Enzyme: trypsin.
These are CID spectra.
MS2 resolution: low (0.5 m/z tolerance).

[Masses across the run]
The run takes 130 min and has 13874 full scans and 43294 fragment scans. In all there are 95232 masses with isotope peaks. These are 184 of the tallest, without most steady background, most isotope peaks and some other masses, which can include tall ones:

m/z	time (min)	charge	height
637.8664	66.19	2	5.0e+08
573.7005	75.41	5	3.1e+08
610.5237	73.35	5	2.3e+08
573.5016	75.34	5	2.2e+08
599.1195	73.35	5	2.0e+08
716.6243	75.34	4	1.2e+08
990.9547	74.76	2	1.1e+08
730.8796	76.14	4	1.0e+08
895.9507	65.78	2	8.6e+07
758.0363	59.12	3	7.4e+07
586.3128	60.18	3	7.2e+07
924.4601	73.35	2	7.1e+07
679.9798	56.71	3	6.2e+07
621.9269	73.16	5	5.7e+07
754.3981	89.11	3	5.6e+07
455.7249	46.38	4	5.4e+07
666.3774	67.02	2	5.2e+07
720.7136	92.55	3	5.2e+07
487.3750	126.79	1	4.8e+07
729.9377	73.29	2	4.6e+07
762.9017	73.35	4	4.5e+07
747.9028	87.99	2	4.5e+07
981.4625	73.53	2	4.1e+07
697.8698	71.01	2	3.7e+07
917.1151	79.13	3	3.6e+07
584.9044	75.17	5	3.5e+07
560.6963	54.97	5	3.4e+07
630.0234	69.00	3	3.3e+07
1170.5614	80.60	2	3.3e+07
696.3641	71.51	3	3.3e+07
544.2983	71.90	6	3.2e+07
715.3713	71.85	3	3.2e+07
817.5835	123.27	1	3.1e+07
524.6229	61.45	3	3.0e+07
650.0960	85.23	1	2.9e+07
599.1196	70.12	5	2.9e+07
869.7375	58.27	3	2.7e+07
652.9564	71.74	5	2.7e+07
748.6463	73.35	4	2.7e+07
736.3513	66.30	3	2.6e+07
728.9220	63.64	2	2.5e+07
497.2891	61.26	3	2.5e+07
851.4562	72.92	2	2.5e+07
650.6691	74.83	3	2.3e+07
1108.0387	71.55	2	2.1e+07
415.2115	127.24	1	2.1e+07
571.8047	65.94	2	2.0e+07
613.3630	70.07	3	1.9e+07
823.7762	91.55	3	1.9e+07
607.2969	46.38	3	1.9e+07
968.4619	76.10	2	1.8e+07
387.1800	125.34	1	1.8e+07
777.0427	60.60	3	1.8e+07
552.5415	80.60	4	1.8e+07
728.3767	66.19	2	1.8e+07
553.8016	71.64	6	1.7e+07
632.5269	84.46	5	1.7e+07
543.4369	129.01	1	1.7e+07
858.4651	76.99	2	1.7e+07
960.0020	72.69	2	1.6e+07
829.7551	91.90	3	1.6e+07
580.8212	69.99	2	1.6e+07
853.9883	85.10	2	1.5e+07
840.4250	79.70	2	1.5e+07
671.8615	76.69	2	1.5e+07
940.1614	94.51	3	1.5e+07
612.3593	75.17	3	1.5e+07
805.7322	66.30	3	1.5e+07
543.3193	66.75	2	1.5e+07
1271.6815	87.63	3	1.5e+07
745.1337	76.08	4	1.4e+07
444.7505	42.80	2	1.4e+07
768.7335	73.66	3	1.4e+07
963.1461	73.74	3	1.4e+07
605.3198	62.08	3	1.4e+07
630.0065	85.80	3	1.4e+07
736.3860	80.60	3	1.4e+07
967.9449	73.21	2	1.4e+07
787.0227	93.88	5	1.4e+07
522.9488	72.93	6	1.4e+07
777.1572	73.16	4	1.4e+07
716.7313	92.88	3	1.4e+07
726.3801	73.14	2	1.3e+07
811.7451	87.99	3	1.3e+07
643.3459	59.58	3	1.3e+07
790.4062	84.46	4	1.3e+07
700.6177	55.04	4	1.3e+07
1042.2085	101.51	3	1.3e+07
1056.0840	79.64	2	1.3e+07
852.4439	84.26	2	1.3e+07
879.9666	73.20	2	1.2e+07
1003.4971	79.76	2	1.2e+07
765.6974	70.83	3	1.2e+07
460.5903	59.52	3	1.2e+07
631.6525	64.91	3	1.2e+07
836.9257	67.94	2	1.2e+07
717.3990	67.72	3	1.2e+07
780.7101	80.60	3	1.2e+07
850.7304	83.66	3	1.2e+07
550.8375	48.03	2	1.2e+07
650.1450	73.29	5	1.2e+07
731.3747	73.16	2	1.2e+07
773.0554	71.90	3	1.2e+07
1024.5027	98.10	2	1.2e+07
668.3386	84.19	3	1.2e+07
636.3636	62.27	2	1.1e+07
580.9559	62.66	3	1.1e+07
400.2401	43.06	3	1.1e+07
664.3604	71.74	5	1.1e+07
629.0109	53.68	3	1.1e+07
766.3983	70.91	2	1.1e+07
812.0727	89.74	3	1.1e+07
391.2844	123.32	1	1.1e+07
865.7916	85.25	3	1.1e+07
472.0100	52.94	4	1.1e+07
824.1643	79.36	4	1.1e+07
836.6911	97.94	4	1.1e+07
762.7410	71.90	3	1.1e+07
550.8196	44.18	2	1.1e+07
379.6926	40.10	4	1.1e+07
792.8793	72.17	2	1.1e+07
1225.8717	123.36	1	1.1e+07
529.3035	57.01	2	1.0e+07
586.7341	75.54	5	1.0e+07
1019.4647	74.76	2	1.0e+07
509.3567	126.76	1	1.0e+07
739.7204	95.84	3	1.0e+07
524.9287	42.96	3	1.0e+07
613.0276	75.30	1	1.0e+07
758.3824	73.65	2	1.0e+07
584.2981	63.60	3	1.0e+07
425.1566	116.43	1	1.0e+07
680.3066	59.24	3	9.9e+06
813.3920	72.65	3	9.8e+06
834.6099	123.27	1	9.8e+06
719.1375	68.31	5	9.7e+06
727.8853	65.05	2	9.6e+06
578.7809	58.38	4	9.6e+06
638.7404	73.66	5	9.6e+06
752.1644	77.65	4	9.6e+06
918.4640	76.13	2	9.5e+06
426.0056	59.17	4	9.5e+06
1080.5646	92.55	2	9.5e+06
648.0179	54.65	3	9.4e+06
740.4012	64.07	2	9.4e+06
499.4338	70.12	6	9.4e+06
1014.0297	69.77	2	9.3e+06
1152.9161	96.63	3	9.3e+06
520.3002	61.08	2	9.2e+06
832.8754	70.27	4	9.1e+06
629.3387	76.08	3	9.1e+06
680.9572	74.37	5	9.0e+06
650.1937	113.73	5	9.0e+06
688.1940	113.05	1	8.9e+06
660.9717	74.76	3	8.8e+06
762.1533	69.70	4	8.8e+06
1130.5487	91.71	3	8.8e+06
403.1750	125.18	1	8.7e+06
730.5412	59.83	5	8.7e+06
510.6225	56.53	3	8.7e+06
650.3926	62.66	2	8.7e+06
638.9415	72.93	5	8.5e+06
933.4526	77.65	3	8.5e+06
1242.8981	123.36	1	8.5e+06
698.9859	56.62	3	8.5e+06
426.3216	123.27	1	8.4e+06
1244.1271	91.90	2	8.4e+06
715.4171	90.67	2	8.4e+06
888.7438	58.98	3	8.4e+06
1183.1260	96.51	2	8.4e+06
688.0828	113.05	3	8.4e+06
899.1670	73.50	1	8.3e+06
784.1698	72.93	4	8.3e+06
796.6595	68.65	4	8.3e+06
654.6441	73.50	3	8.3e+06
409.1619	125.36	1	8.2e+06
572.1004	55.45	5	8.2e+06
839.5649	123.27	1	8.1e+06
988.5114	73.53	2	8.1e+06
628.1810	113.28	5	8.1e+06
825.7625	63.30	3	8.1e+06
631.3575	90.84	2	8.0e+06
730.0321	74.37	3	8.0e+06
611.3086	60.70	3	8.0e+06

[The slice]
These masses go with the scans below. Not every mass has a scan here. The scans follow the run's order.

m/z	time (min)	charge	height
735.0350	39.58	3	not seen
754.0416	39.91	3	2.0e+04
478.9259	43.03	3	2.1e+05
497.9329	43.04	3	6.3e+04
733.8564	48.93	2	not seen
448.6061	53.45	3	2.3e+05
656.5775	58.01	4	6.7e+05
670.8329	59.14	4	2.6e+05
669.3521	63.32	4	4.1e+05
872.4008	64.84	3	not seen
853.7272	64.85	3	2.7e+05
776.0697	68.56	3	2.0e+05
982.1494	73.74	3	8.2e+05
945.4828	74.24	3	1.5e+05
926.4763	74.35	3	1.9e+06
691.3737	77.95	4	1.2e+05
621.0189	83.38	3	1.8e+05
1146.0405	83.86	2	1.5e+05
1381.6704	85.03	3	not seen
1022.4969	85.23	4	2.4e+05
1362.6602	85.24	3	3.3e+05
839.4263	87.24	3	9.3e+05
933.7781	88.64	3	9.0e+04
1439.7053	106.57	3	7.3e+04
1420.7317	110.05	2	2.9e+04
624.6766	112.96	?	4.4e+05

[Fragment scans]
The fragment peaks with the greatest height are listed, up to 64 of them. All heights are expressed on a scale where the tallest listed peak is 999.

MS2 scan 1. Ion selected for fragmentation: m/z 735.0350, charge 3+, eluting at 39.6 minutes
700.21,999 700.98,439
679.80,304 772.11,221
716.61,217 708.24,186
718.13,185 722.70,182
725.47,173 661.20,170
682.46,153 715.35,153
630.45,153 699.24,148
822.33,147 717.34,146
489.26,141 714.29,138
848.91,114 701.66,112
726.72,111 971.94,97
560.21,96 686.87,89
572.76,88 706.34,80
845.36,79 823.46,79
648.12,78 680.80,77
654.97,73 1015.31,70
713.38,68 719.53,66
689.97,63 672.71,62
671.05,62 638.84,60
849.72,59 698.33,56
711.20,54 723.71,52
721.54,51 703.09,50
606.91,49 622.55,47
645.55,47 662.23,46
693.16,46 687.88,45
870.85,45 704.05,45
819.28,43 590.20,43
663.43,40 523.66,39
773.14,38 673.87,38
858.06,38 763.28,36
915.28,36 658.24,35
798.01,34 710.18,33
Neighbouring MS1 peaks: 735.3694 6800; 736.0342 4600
Assignments:
489.26,y4
560.21,y5
572.76,b11(2+)
630.45,b12(2+)
661.20,y6
662.23,y6 M+1
679.80,b13(2+)
714.29,y7-H2O or b8-NH3
715.35,y7-NH3
772.11,b15(2+)
822.33,b16(2+)
845.36,y8
848.91,b17-H2O(2+)
971.94,b19(2+)
1015.31,b10
Candidate peptides:
1. AVAAGNSC(+57.02)RQEDVIATANLSR - fairly high

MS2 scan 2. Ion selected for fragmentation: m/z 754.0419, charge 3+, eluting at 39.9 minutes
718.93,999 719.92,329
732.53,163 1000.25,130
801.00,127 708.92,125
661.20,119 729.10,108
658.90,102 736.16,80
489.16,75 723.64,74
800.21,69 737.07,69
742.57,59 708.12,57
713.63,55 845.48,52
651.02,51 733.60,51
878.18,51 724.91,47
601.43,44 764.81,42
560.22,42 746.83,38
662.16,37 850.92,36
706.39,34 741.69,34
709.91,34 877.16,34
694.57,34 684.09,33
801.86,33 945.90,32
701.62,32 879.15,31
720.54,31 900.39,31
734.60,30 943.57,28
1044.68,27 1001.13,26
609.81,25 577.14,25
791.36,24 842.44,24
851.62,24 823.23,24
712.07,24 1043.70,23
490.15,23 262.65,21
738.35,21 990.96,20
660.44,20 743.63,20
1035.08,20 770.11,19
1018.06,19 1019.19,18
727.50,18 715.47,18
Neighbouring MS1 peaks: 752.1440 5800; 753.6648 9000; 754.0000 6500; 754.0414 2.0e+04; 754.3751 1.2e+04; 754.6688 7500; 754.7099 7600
Compared with scan 1, this peptide measures about 57.02 Da heavier. Recurring here: scan 1's y4, y5, y6 and y8. Moved by the same mass, divided by the ion's charge: that scan's b16(2+) to 850.92, b19(2+) to 1000.25.
Assignments:
489.16,y4
490.15,y4 M+1
560.22,y5
658.90,b12(2+) or y12(2+)
661.20,y6
662.16,y6 M+1
732.53,y7
733.60,y7 M+1
764.81,b14(2+)
845.48,y8
850.92,b16(2+)
945.90,y17(2+)
1000.25,b19(2+)
Candidate peptides:
1. (+57.02)-AVAAGNSC(+57.02)RQEDVIATANLSR - low
2. AVAAGNSC(+57.02)RQE(+57.02)DVIATANLSR - very low
Same sequence; the site is what is uncertain.

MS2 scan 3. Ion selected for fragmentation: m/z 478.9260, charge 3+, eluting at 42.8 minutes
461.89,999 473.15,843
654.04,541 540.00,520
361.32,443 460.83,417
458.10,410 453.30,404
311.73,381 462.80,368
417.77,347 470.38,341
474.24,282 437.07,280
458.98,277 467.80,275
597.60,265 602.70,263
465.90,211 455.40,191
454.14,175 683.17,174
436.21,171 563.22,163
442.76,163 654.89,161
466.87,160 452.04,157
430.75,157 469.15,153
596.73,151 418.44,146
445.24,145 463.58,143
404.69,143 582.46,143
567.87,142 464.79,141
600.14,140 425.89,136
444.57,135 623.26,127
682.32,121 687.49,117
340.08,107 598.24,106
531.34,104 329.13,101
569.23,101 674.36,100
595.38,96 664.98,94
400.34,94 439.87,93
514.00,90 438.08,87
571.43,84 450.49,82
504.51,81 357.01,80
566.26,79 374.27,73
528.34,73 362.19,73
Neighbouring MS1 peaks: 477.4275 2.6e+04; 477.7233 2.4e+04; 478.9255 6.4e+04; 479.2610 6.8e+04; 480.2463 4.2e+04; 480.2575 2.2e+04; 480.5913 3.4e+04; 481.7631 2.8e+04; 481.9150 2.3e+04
Assignments:
311.73,y6(2+)
329.13,y3
357.01,b4
361.32,y7(2+)
417.77,y8(2+)
473.15,parent-H2O(3+)
540.00,y10(2+)
582.46,b12(2+)
654.04,y12(2+)
682.32,y13(2+)
Candidate peptides:
1. AGNNMLLVGVHGPR - high

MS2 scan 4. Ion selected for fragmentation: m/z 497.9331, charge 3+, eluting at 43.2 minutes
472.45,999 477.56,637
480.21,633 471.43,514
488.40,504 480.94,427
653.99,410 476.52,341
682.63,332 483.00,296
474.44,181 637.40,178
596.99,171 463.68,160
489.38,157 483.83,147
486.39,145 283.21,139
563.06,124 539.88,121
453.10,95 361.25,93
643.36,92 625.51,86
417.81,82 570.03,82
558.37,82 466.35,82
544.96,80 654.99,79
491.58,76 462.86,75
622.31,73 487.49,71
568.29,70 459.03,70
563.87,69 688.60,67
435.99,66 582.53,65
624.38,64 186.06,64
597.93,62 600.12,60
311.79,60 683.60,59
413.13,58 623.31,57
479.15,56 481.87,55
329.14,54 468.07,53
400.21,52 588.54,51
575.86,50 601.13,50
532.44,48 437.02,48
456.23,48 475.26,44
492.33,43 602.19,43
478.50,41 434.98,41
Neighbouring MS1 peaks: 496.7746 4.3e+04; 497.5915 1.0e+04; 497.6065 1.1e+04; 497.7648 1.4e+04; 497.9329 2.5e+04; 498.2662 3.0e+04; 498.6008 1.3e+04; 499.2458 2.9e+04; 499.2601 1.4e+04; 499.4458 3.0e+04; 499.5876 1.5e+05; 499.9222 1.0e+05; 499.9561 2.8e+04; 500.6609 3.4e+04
Against scan 3, the neutral mass is about 57.02 Da heavier. Shared peaks include that scan's y3, y7(2+), y8(2+), y10(2+), y12(2+) and y13(2+).
Assignments:
186.06,b2
283.21,y5(2+) or b3-NH3
329.14,y3
361.25,y7(2+)
417.81,y8(2+)
466.35,y4
474.44,y9(2+)
539.88,y10(2+)
596.99,y11(2+)
622.31,y6
653.99,y12(2+)
682.63,y13(2+)
Candidate peptides:
1. (+57.02)-AGNNMLLVGVHGPR - medium

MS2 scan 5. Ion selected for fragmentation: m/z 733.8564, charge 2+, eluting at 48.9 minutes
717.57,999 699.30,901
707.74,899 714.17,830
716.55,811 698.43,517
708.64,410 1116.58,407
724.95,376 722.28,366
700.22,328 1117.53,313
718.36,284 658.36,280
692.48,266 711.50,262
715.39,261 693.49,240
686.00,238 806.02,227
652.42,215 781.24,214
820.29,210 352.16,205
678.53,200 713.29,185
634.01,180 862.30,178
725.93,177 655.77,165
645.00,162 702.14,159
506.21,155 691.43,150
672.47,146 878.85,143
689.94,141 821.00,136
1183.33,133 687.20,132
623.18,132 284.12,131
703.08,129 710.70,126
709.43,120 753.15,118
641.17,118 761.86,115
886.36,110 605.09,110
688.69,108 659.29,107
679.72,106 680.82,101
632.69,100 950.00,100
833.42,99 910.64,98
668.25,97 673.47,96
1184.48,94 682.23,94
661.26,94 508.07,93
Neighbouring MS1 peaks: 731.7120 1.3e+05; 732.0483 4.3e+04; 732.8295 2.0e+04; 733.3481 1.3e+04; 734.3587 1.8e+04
Assignments:
284.12,b2
506.21,y4
724.95,parent-H2O(2+)
781.24,y6
833.42,b7
1183.33,y10
1184.48,y10 M+1
Candidate peptides:
1. (+57.02)-ILTSDVFQGC(+57.02)NR - very low

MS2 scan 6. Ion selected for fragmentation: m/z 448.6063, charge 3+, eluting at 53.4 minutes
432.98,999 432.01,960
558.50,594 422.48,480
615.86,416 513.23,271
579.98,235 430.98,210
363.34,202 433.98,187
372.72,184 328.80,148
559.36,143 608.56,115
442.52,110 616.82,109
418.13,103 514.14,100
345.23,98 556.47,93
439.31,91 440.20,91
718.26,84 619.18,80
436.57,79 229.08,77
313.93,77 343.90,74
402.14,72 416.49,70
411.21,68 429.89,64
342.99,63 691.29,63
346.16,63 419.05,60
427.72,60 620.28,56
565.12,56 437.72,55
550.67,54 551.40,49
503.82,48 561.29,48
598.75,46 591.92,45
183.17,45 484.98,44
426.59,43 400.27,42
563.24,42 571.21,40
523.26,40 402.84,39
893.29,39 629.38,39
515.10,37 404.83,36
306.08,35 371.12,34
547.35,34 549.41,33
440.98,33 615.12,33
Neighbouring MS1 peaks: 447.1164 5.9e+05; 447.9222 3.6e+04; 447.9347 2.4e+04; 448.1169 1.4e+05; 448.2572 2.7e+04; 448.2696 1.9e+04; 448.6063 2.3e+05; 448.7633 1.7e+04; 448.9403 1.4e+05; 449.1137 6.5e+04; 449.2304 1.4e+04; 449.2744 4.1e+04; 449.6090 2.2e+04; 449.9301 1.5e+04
Assignments:
229.08,b2
363.34,y6(2+)
372.72,y9(3+)
400.27,y3
442.52,parent-H2O(3+)
513.23,y4
514.14,y4 M+1
558.50,y9(2+)
615.86,y10(2+)
619.18,b5
718.26,b6
Candidate peptides:
1. LDFKDVLLRPK - high

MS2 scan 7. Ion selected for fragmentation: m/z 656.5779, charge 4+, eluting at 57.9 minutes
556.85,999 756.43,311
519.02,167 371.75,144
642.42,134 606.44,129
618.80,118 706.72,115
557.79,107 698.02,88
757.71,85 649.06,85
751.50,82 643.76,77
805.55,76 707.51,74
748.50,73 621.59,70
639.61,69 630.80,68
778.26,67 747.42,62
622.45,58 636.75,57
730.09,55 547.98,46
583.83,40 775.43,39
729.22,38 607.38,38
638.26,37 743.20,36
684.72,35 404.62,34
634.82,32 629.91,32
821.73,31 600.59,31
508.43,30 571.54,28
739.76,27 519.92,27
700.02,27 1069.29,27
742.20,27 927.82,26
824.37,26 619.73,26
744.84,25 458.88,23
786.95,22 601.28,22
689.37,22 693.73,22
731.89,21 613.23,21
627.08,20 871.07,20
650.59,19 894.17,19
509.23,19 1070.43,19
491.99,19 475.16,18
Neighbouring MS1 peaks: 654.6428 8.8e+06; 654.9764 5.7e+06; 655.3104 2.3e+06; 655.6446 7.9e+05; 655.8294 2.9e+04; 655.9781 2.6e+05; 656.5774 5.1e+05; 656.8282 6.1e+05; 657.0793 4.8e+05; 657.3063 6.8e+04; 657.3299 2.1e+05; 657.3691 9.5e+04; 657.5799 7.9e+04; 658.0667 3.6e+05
Assignments:
519.02,y15(3+)
556.85,y11(2+)
606.44,y12(2+)
618.80,y18(3+)
698.02,b12-H2O(2+)
706.72,b12(2+)
756.43,b13(2+)
Candidate peptides:
1. FNEEHIPDSPFVVPVASPSGDARR - fairly high

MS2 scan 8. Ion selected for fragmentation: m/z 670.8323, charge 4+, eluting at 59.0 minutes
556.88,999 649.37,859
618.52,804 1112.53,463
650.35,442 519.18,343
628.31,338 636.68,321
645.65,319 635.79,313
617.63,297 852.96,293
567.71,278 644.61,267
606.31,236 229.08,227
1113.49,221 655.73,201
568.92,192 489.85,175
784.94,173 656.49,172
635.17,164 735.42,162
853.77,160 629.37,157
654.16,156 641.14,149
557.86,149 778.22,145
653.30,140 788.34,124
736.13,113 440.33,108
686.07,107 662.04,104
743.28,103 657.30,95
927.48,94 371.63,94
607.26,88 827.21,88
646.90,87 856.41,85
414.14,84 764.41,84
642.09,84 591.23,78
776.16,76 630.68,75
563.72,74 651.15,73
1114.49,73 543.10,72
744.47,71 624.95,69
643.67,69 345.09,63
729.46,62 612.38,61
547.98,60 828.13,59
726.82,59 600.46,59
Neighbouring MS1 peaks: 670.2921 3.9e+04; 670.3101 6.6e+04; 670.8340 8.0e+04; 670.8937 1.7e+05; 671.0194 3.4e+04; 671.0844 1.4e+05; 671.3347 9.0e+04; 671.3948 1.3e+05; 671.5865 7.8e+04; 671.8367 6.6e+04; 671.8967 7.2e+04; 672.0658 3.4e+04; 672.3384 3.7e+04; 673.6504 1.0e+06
Assignments: -
Candidate peptides: unassigned

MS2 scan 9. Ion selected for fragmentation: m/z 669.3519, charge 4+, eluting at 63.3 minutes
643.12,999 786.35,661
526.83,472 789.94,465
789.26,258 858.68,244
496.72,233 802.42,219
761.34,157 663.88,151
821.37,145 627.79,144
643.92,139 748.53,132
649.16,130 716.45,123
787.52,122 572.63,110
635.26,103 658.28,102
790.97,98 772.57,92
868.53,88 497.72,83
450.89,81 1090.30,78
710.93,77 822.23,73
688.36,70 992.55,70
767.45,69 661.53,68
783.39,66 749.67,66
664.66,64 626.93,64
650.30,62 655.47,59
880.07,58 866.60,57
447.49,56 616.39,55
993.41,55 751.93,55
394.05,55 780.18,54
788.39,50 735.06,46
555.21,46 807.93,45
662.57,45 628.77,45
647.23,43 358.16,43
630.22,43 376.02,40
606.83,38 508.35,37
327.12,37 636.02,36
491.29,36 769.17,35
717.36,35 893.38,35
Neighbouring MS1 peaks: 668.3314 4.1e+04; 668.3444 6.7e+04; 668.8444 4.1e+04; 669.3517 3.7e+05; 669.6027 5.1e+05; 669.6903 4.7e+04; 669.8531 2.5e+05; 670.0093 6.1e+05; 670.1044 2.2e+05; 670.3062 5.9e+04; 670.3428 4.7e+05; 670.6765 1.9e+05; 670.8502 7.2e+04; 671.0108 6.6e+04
Assignments:
327.12,b3
555.21,b5
635.26,b6-NH3
821.37,y24(3+)
868.53,y8
893.38,b8
992.55,b9
993.41,b9 M+1
Candidate peptides:
1. NVLLDPQLVPGGGASE(+57.02)MAVAHALTEK - very low
2. NVLLDPQLVPGGGASEM(+57.02)AVAHALTEK - very low
Same sequence; the site is what is uncertain.

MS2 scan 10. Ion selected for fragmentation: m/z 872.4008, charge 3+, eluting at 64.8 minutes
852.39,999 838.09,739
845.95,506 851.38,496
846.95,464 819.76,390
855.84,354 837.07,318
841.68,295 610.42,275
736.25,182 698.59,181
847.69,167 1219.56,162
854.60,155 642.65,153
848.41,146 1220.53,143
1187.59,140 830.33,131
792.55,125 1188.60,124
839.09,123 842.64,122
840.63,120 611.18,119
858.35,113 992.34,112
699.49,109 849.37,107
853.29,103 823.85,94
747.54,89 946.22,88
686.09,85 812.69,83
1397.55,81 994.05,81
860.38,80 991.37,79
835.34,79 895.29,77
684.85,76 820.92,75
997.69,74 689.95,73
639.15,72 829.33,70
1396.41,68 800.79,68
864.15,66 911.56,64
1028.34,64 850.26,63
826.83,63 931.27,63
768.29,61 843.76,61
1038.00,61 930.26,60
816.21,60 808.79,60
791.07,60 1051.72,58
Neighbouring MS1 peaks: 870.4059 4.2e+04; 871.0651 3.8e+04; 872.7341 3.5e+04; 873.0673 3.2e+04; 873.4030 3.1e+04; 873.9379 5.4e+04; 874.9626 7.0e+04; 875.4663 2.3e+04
Assignments: -
Candidate peptides: unassigned

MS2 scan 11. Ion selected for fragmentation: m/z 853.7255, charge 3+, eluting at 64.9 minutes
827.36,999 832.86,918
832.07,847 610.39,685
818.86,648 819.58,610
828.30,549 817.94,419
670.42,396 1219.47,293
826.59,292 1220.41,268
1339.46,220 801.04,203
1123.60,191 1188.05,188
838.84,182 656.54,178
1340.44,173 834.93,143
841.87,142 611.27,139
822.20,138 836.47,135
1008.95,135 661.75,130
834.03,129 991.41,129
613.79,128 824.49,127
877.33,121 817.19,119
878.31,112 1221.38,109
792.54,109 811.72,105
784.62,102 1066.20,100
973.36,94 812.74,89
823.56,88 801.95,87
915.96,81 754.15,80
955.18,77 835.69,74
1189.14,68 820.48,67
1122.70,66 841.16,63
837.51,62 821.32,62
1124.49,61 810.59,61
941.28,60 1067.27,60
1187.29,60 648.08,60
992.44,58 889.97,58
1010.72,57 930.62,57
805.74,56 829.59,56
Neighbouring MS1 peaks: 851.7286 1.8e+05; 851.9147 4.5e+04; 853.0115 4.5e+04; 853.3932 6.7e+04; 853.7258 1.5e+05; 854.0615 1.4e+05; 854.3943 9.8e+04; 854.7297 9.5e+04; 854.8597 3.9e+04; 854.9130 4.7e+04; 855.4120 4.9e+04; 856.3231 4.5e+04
Assignments:
610.39,y11(2+)
613.79,b11(2+)
670.42,b12(2+)
784.62,b14(2+)
792.54,y14(2+) or y21(3+)
832.86,b15-H2O(2+)
841.87,b15(2+)
877.33,y8
915.96,y16(2+)
973.36,y17(2+)
1008.95,y18(2+)
1123.60,y20(2+) or y10
1188.05,y21(2+)
1339.46,b12
1340.44,b12 M+1
Candidate peptides:
1. ALENDADC(+57.02)SHLLPMN(+0.98)PNDGSLFK - low
2. ALENDADC(+57.02)SHLLPMNPN(+0.98)DGSLFK - very low
Same sequence; the site is what is uncertain.

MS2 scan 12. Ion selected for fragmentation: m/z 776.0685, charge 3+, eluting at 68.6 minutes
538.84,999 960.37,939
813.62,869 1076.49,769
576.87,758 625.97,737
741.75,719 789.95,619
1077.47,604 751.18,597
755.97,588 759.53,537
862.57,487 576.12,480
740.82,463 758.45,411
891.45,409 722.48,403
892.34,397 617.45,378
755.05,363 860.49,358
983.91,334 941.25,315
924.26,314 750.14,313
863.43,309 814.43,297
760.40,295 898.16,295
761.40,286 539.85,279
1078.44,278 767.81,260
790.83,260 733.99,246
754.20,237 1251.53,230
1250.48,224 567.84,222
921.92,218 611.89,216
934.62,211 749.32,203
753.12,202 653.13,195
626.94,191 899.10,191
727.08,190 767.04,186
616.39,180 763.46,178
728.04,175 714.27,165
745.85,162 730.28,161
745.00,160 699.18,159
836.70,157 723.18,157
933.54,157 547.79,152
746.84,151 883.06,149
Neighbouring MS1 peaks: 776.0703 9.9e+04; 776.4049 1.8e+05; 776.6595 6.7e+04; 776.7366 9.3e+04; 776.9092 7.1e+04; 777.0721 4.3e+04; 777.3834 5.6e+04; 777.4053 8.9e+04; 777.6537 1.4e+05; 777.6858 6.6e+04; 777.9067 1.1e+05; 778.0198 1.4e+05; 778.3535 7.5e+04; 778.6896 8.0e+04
Assignments: -
Candidate peptides: unassigned

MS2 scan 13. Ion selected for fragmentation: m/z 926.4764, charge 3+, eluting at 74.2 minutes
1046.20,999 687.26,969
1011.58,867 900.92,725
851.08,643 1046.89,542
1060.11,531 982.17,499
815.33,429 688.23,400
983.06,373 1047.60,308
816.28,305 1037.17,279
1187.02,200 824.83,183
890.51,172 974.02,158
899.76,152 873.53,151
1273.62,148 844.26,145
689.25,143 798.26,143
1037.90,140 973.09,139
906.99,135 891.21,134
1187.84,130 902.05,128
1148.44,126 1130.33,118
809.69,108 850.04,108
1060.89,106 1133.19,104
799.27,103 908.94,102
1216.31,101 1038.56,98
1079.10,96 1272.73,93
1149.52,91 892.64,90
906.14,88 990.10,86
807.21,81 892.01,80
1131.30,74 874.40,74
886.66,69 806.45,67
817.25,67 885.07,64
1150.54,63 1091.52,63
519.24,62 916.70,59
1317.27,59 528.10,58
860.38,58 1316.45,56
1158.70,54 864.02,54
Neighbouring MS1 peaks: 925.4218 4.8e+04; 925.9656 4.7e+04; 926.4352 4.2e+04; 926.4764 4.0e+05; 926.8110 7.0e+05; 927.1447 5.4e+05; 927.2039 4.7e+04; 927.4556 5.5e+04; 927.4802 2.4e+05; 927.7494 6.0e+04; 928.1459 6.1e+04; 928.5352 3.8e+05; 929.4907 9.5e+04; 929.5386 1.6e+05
Assignments:
519.24,y5
528.10,b4
687.26,y7
688.23,y7 M+1
806.45,b15-H2O(2+)
815.33,y8
844.26,b16(2+)
973.09,b18-H2O(2+)
982.17,b18(2+)
1011.58,b9-H2O
1037.17,b19-H2O(2+)
1046.20,b19(2+)
1091.52,y10
1130.33,b21(2+)
1148.44,y11
1149.52,y11 M+1
1158.70,b22(2+)
1216.31,b23(2+)
1272.73,b24(2+) or a12
1316.45,b25(2+)
Candidate peptides:
1. NRQEGLMISASLLSEGYLQPAGDLSK - fairly high

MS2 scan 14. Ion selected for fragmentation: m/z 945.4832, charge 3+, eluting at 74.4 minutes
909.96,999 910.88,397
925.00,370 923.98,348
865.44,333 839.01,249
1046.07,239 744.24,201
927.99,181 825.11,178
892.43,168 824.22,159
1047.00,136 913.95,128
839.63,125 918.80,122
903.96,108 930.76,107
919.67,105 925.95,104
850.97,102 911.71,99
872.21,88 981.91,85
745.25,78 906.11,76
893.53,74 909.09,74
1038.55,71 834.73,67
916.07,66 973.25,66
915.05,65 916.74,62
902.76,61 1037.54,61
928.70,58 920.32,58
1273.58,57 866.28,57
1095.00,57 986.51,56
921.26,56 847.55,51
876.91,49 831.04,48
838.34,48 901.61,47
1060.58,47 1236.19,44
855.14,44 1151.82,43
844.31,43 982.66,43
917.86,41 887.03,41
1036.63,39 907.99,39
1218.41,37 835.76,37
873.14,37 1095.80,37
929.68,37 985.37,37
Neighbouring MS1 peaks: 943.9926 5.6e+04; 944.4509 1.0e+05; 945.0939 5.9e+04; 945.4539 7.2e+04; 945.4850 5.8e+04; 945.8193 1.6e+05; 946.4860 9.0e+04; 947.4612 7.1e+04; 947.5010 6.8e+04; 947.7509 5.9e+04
Assignments:
744.24,y7
745.25,y7 M+1
872.21,y8
873.14,y8 M+1
903.96,y17(2+)
981.91,b18(2+)
1046.07,b19(2+)
Candidate peptides:
1. NRQEGLMISASLLSEGYLQPAGD(+57.02)LSK - very low

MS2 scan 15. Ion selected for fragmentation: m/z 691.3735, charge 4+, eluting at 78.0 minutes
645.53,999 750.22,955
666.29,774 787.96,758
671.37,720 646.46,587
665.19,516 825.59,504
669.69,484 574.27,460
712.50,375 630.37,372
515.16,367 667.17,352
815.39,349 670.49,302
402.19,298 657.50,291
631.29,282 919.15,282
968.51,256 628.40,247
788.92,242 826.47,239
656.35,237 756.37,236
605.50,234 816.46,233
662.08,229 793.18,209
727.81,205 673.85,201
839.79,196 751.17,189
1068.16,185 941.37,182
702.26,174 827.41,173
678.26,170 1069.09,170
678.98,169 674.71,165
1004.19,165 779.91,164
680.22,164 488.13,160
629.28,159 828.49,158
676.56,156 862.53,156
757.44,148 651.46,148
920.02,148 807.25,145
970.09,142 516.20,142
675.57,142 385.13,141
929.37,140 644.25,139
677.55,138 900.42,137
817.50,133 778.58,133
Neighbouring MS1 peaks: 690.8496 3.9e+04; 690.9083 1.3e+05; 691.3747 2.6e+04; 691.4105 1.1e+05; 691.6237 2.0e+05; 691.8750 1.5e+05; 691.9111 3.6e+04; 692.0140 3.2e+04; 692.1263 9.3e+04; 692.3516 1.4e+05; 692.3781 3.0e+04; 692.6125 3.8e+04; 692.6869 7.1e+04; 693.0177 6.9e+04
Assignments:
385.13,y3-NH3
402.19,y3
515.16,y4
516.20,y4 M+1
628.40,y5
656.35,b6-H2O
669.69,b18(3+)
712.50,b19(3+)
750.22,b20(3+)
756.37,y6
757.44,y6 M+1
787.96,b21(3+)
825.59,b22(3+)
919.15,b16(2+)
968.51,b17(2+)
1004.19,b18(2+)
1068.16,b19(2+)
Candidate peptides:
1. (+57.02)-TGFTPLHIAAHYENLNVAQLLLNR - very low
2. TGFTPLH(+57.02)IAAHYENLNVAQLLLNR - very low
Same sequence; the site is what is uncertain.

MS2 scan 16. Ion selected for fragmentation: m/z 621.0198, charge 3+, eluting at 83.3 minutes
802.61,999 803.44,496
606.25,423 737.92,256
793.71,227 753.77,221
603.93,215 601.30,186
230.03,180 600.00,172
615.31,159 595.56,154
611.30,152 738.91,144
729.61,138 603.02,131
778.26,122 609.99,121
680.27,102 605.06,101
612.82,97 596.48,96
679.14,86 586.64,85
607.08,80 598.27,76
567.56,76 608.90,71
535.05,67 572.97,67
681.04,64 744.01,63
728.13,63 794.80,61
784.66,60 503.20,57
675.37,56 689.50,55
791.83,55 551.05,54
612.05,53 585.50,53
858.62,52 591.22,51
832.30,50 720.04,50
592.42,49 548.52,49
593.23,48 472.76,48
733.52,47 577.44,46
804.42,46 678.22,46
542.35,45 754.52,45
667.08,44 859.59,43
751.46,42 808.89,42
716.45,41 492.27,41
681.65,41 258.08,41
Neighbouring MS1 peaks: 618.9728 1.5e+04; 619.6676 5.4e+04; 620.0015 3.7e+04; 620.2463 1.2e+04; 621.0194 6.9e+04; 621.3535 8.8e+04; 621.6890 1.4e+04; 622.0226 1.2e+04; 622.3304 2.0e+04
Assignments:
230.03,a2
258.08,b2
503.20,y8(2+)
542.35,b9(2+)
551.05,y4
679.14,y5
680.27,y11(2+)
728.13,b6
737.92,y12(2+)
778.26,y6
802.61,y13(2+)
Candidate peptides:
1. (+57.02)-SIEDLLKNIVKEQFK - medium

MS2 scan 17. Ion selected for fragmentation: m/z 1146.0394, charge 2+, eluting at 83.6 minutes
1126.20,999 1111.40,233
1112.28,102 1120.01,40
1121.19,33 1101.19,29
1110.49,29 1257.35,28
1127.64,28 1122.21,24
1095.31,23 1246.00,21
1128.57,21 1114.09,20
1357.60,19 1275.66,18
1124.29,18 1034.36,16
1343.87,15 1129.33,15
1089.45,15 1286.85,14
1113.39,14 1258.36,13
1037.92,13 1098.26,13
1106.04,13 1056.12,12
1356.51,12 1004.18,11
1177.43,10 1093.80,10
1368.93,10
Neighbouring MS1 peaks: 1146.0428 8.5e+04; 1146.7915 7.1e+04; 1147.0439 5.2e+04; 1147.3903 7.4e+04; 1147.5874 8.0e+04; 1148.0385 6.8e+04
Assignments: -
Candidate peptides: unassigned

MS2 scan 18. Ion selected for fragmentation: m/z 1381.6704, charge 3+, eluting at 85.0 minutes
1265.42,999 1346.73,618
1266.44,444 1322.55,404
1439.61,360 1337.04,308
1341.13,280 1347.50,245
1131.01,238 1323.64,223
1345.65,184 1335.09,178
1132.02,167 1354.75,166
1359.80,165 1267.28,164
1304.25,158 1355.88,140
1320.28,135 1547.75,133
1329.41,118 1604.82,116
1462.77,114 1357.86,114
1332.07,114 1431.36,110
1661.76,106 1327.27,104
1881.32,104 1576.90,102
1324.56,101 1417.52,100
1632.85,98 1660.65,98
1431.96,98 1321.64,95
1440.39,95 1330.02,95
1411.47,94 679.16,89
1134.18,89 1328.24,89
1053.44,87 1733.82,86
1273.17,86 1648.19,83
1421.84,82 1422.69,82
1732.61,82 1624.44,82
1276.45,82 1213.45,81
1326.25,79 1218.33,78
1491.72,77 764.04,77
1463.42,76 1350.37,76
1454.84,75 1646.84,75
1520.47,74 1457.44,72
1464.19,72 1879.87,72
Assignments:
679.16,y6
1053.44,y9
1265.42,y11
1266.44,y11 M+1
1304.25,y23-H2O(2+)
1439.61,b26(2+)
1463.42,y26(2+)
1491.72,y13
1632.85,y29(2+)
1646.84,b15
Candidate peptides:
1. (+57.02)-AYSGSQIDILIDQGKDDEFLSNGQLLPDNFIAAC(+57.02)TEK - very low
2. AYSGSQIDILIDQGKDDEFLSNGQLLPD(+57.02)NFIAAC(+57.02)TEK - very low
Same sequence; the site is what is uncertain.

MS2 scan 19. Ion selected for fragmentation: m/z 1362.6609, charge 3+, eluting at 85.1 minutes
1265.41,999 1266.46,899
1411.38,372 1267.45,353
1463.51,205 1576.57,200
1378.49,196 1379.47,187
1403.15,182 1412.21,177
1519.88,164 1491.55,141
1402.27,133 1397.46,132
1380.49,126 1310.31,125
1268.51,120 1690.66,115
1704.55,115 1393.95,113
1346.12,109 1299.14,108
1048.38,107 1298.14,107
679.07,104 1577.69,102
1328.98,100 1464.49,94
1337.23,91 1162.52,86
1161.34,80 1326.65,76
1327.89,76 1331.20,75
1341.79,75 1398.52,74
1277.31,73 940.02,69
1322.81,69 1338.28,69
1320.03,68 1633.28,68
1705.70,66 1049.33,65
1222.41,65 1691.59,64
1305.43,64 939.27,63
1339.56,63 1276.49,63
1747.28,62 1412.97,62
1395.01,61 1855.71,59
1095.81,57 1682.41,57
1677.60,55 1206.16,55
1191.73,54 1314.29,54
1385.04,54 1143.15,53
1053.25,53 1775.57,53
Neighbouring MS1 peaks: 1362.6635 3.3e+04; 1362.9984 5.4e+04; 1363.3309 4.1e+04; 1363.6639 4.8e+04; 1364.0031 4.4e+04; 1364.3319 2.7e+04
Assignments:
679.07,y6
939.27,y8
1048.38,b10
1049.33,b10 M+1
1053.25,y9
1161.34,b11
1265.41,y11
1266.46,y11 M+1
1276.49,b12
1298.14,b24(2+)
1346.12,b25-NH3(2+) or b25-H2O(2+)
1378.49,y12
1379.47,y12 M+1
1402.27,b26-H2O(2+)
1411.38,b26(2+)
1463.51,y26(2+)
1491.55,y13
1519.88,y27(2+)
1576.57,y28(2+)
1690.66,y30(2+)
1704.55,b16 or b31(2+)
1855.71,b34(2+)
Candidate peptides:
1. AYSGSQIDILIDQGKDDEFLSNGQLLPDNFIAAC(+57.02)TEK - fairly high

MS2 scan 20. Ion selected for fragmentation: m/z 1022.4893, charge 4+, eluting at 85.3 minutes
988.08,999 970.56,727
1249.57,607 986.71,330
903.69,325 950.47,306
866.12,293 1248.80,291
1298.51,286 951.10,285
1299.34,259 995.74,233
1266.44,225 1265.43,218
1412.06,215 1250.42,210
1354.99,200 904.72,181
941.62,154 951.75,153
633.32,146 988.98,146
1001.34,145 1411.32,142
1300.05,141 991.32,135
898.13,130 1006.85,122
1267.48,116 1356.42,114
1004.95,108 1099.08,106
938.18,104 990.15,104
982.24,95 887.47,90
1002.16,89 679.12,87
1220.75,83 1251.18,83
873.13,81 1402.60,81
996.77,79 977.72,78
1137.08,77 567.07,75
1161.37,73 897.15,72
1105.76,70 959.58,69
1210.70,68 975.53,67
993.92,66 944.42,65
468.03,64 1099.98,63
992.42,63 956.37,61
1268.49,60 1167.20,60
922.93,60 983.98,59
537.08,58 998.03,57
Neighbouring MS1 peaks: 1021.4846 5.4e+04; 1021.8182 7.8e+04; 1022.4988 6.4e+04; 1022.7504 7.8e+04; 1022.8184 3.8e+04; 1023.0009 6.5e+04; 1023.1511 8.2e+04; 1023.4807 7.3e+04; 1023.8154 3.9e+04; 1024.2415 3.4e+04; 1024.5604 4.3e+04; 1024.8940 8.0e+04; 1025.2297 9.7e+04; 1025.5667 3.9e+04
Assignments: -
Candidate peptides: unidentified

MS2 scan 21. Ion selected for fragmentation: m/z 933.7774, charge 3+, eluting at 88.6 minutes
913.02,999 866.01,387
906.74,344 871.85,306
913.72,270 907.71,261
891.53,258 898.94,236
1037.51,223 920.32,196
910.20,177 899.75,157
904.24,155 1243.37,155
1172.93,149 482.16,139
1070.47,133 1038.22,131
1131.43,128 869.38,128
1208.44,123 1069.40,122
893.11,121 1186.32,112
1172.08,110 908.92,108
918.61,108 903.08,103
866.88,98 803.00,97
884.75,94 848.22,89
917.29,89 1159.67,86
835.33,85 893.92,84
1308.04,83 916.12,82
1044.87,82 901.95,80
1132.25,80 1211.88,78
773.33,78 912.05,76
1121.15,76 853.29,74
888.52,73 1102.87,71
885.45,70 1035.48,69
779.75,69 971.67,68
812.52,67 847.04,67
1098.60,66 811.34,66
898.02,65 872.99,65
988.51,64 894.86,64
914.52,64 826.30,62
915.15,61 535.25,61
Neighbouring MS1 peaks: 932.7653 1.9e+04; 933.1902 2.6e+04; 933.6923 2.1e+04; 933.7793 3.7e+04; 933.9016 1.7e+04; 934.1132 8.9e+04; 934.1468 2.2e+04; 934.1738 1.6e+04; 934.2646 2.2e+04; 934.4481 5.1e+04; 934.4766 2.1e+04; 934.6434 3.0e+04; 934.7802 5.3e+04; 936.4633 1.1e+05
Assignments:
482.16,y4
779.75,b13(2+)
811.34,y14(2+)
866.01,b15(2+)
871.85,y22(3+)
1035.48,b18-H2O(2+)
1044.87,b18(2+)
1069.40,y9
1159.67,b20(2+)
1172.08,y19(2+)
1208.44,b21(2+)
1243.37,y21(2+)
Candidate peptides:
1. SVQAAC(+57.02)DWLFSH(+57.02)VGDPFLDDPLPR - very low
2. SVQAAC(+57.02)DWLFSHVGD(+57.02)PFLDDPLPR - very low
Same sequence; the site is what is uncertain.

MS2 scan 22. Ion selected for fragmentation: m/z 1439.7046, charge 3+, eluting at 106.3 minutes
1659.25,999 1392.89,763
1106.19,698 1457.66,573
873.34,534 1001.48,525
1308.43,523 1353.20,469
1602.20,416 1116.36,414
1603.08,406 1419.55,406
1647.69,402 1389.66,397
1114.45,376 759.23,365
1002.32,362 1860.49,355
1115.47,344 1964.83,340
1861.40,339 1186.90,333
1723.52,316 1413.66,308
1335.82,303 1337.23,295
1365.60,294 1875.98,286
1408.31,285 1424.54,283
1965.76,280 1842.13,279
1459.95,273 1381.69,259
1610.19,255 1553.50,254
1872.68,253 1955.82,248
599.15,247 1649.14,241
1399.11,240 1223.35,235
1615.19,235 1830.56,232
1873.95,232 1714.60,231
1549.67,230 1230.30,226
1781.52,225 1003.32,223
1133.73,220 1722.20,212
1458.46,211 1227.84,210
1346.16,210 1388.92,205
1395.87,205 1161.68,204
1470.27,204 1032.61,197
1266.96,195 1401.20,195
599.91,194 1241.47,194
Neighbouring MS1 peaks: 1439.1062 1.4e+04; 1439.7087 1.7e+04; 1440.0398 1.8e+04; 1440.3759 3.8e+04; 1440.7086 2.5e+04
Assignments:
599.15,y5
759.23,y6
873.34,y7
1001.48,y8
1002.32,y8 M+1
1032.61,y18-H2O(2+)
1114.45,y9
1223.35,b21(2+)
1266.96,b22(2+)
1335.82,y23(2+)
1353.20,y35(3+)
1392.89,y24(2+)
1457.66,y12
1602.20,b28(2+)
1615.19,y28(2+)
1647.69,b14
1659.25,b29(2+)
1955.82,b34-H2O(2+)
1964.83,b34(2+)
Candidate peptides:
1. FLGPEIFFHPEFAN(+0.98)PDFTQPISEVVDEVIQNC(+57.02)PIDVR - very low
2. FLGPEIFFHPEFANPDFTQPISEVVDEVIQNC(+57.02)PIDVR at M+1 - very low
3. FLGPEIFFHPEFANPDFTQ(+0.98)PISEVVDEVIQNC(+57.02)PIDVR - very low

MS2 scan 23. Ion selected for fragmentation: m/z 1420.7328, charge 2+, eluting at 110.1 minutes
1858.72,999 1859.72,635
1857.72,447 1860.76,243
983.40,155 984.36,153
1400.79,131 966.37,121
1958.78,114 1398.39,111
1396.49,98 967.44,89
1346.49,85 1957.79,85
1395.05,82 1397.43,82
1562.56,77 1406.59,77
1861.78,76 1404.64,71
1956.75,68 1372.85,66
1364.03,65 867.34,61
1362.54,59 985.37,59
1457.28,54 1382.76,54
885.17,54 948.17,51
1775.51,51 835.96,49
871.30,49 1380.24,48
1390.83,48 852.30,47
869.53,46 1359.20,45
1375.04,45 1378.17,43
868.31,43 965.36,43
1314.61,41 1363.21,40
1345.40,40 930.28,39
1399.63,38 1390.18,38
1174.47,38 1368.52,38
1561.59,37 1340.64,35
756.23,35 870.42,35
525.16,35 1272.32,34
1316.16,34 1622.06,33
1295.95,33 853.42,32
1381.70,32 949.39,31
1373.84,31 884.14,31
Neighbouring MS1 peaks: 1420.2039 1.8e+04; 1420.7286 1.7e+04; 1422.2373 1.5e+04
Assignments:
525.16,b5-H2O
867.34,b8-NH3
868.31,b8-NH3 M+1
884.14,b8
965.36,b9-H2O
966.37,b9-NH3
967.44,b9-NH3 M+1
983.40,b9
1400.79,y12
1857.72,y16
1956.75,y17
1957.79,y17 M+1
Candidate peptides:
1. NLSDLIDLVPSLC(+57.02)E(+57.02)DLLSSVDQPLK - very low
2. NLSDLIDLVPSLC(+57.02)ED(+57.02)LLSSVDQPLK - very low
3. NLSDLIDLVPSLC(+57.02)EDLLSSVD(+57.02)QPLK - very low
Same sequence; the site is what is uncertain.

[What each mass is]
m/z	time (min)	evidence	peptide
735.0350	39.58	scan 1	AVAAGNSC(+57.02)RQEDVIATANLSR
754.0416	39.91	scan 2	(+57.02)-AVAAGNSC(+57.02)RQEDVIATANLSR (uncertain)
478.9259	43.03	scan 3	AGNNMLLVGVHGPR
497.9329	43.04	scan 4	(+57.02)-AGNNMLLVGVHGPR (uncertain)
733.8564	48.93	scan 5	(+57.02)-ILTSDVFQGC(+57.02)NR (only a guess)
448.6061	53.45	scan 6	LDFKDVLLRPK
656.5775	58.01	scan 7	FNEEHIPDSPFVVPVASPSGDARR
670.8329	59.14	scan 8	not assigned
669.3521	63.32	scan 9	NVLLDPQLVPGGGASE(+57.02)MAVAHALTEK (only a guess)
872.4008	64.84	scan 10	not assigned
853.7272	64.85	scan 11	ALENDADC(+57.02)SHLLPMN(+0.98)PNDGSLFK (uncertain)
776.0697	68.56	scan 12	not assigned
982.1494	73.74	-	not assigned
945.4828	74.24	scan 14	NRQEGLMISASLLSEGYLQPAGD(+57.02)LSK (only a guess)
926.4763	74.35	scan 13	NRQEGLMISASLLSEGYLQPAGDLSK
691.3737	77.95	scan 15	(+57.02)-TGFTPLHIAAHYENLNVAQLLLNR (only a guess)
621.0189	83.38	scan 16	(+57.02)-SIEDLLKNIVKEQFK (uncertain)
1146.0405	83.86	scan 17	not assigned
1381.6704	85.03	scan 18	(+57.02)-AYSGSQIDILIDQGKDDEFLSNGQLLPDNFIAAC(+57.02)TEK (only a guess)
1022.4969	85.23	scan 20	not assigned
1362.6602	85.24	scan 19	AYSGSQIDILIDQGKDDEFLSNGQLLPDNFIAAC(+57.02)TEK
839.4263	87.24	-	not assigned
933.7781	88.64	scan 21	SVQAAC(+57.02)DWLFSH(+57.02)VGDPFLDDPLPR (only a guess)
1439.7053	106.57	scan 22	FLGPEIFFHPEFAN(+0.98)PDFTQPISEVVDEVIQNC(+57.02)PIDVR (only a guess)
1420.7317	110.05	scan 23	NLSDLIDLVPSLC(+57.02)E(+57.02)DLLSSVDQPLK (only a guess)
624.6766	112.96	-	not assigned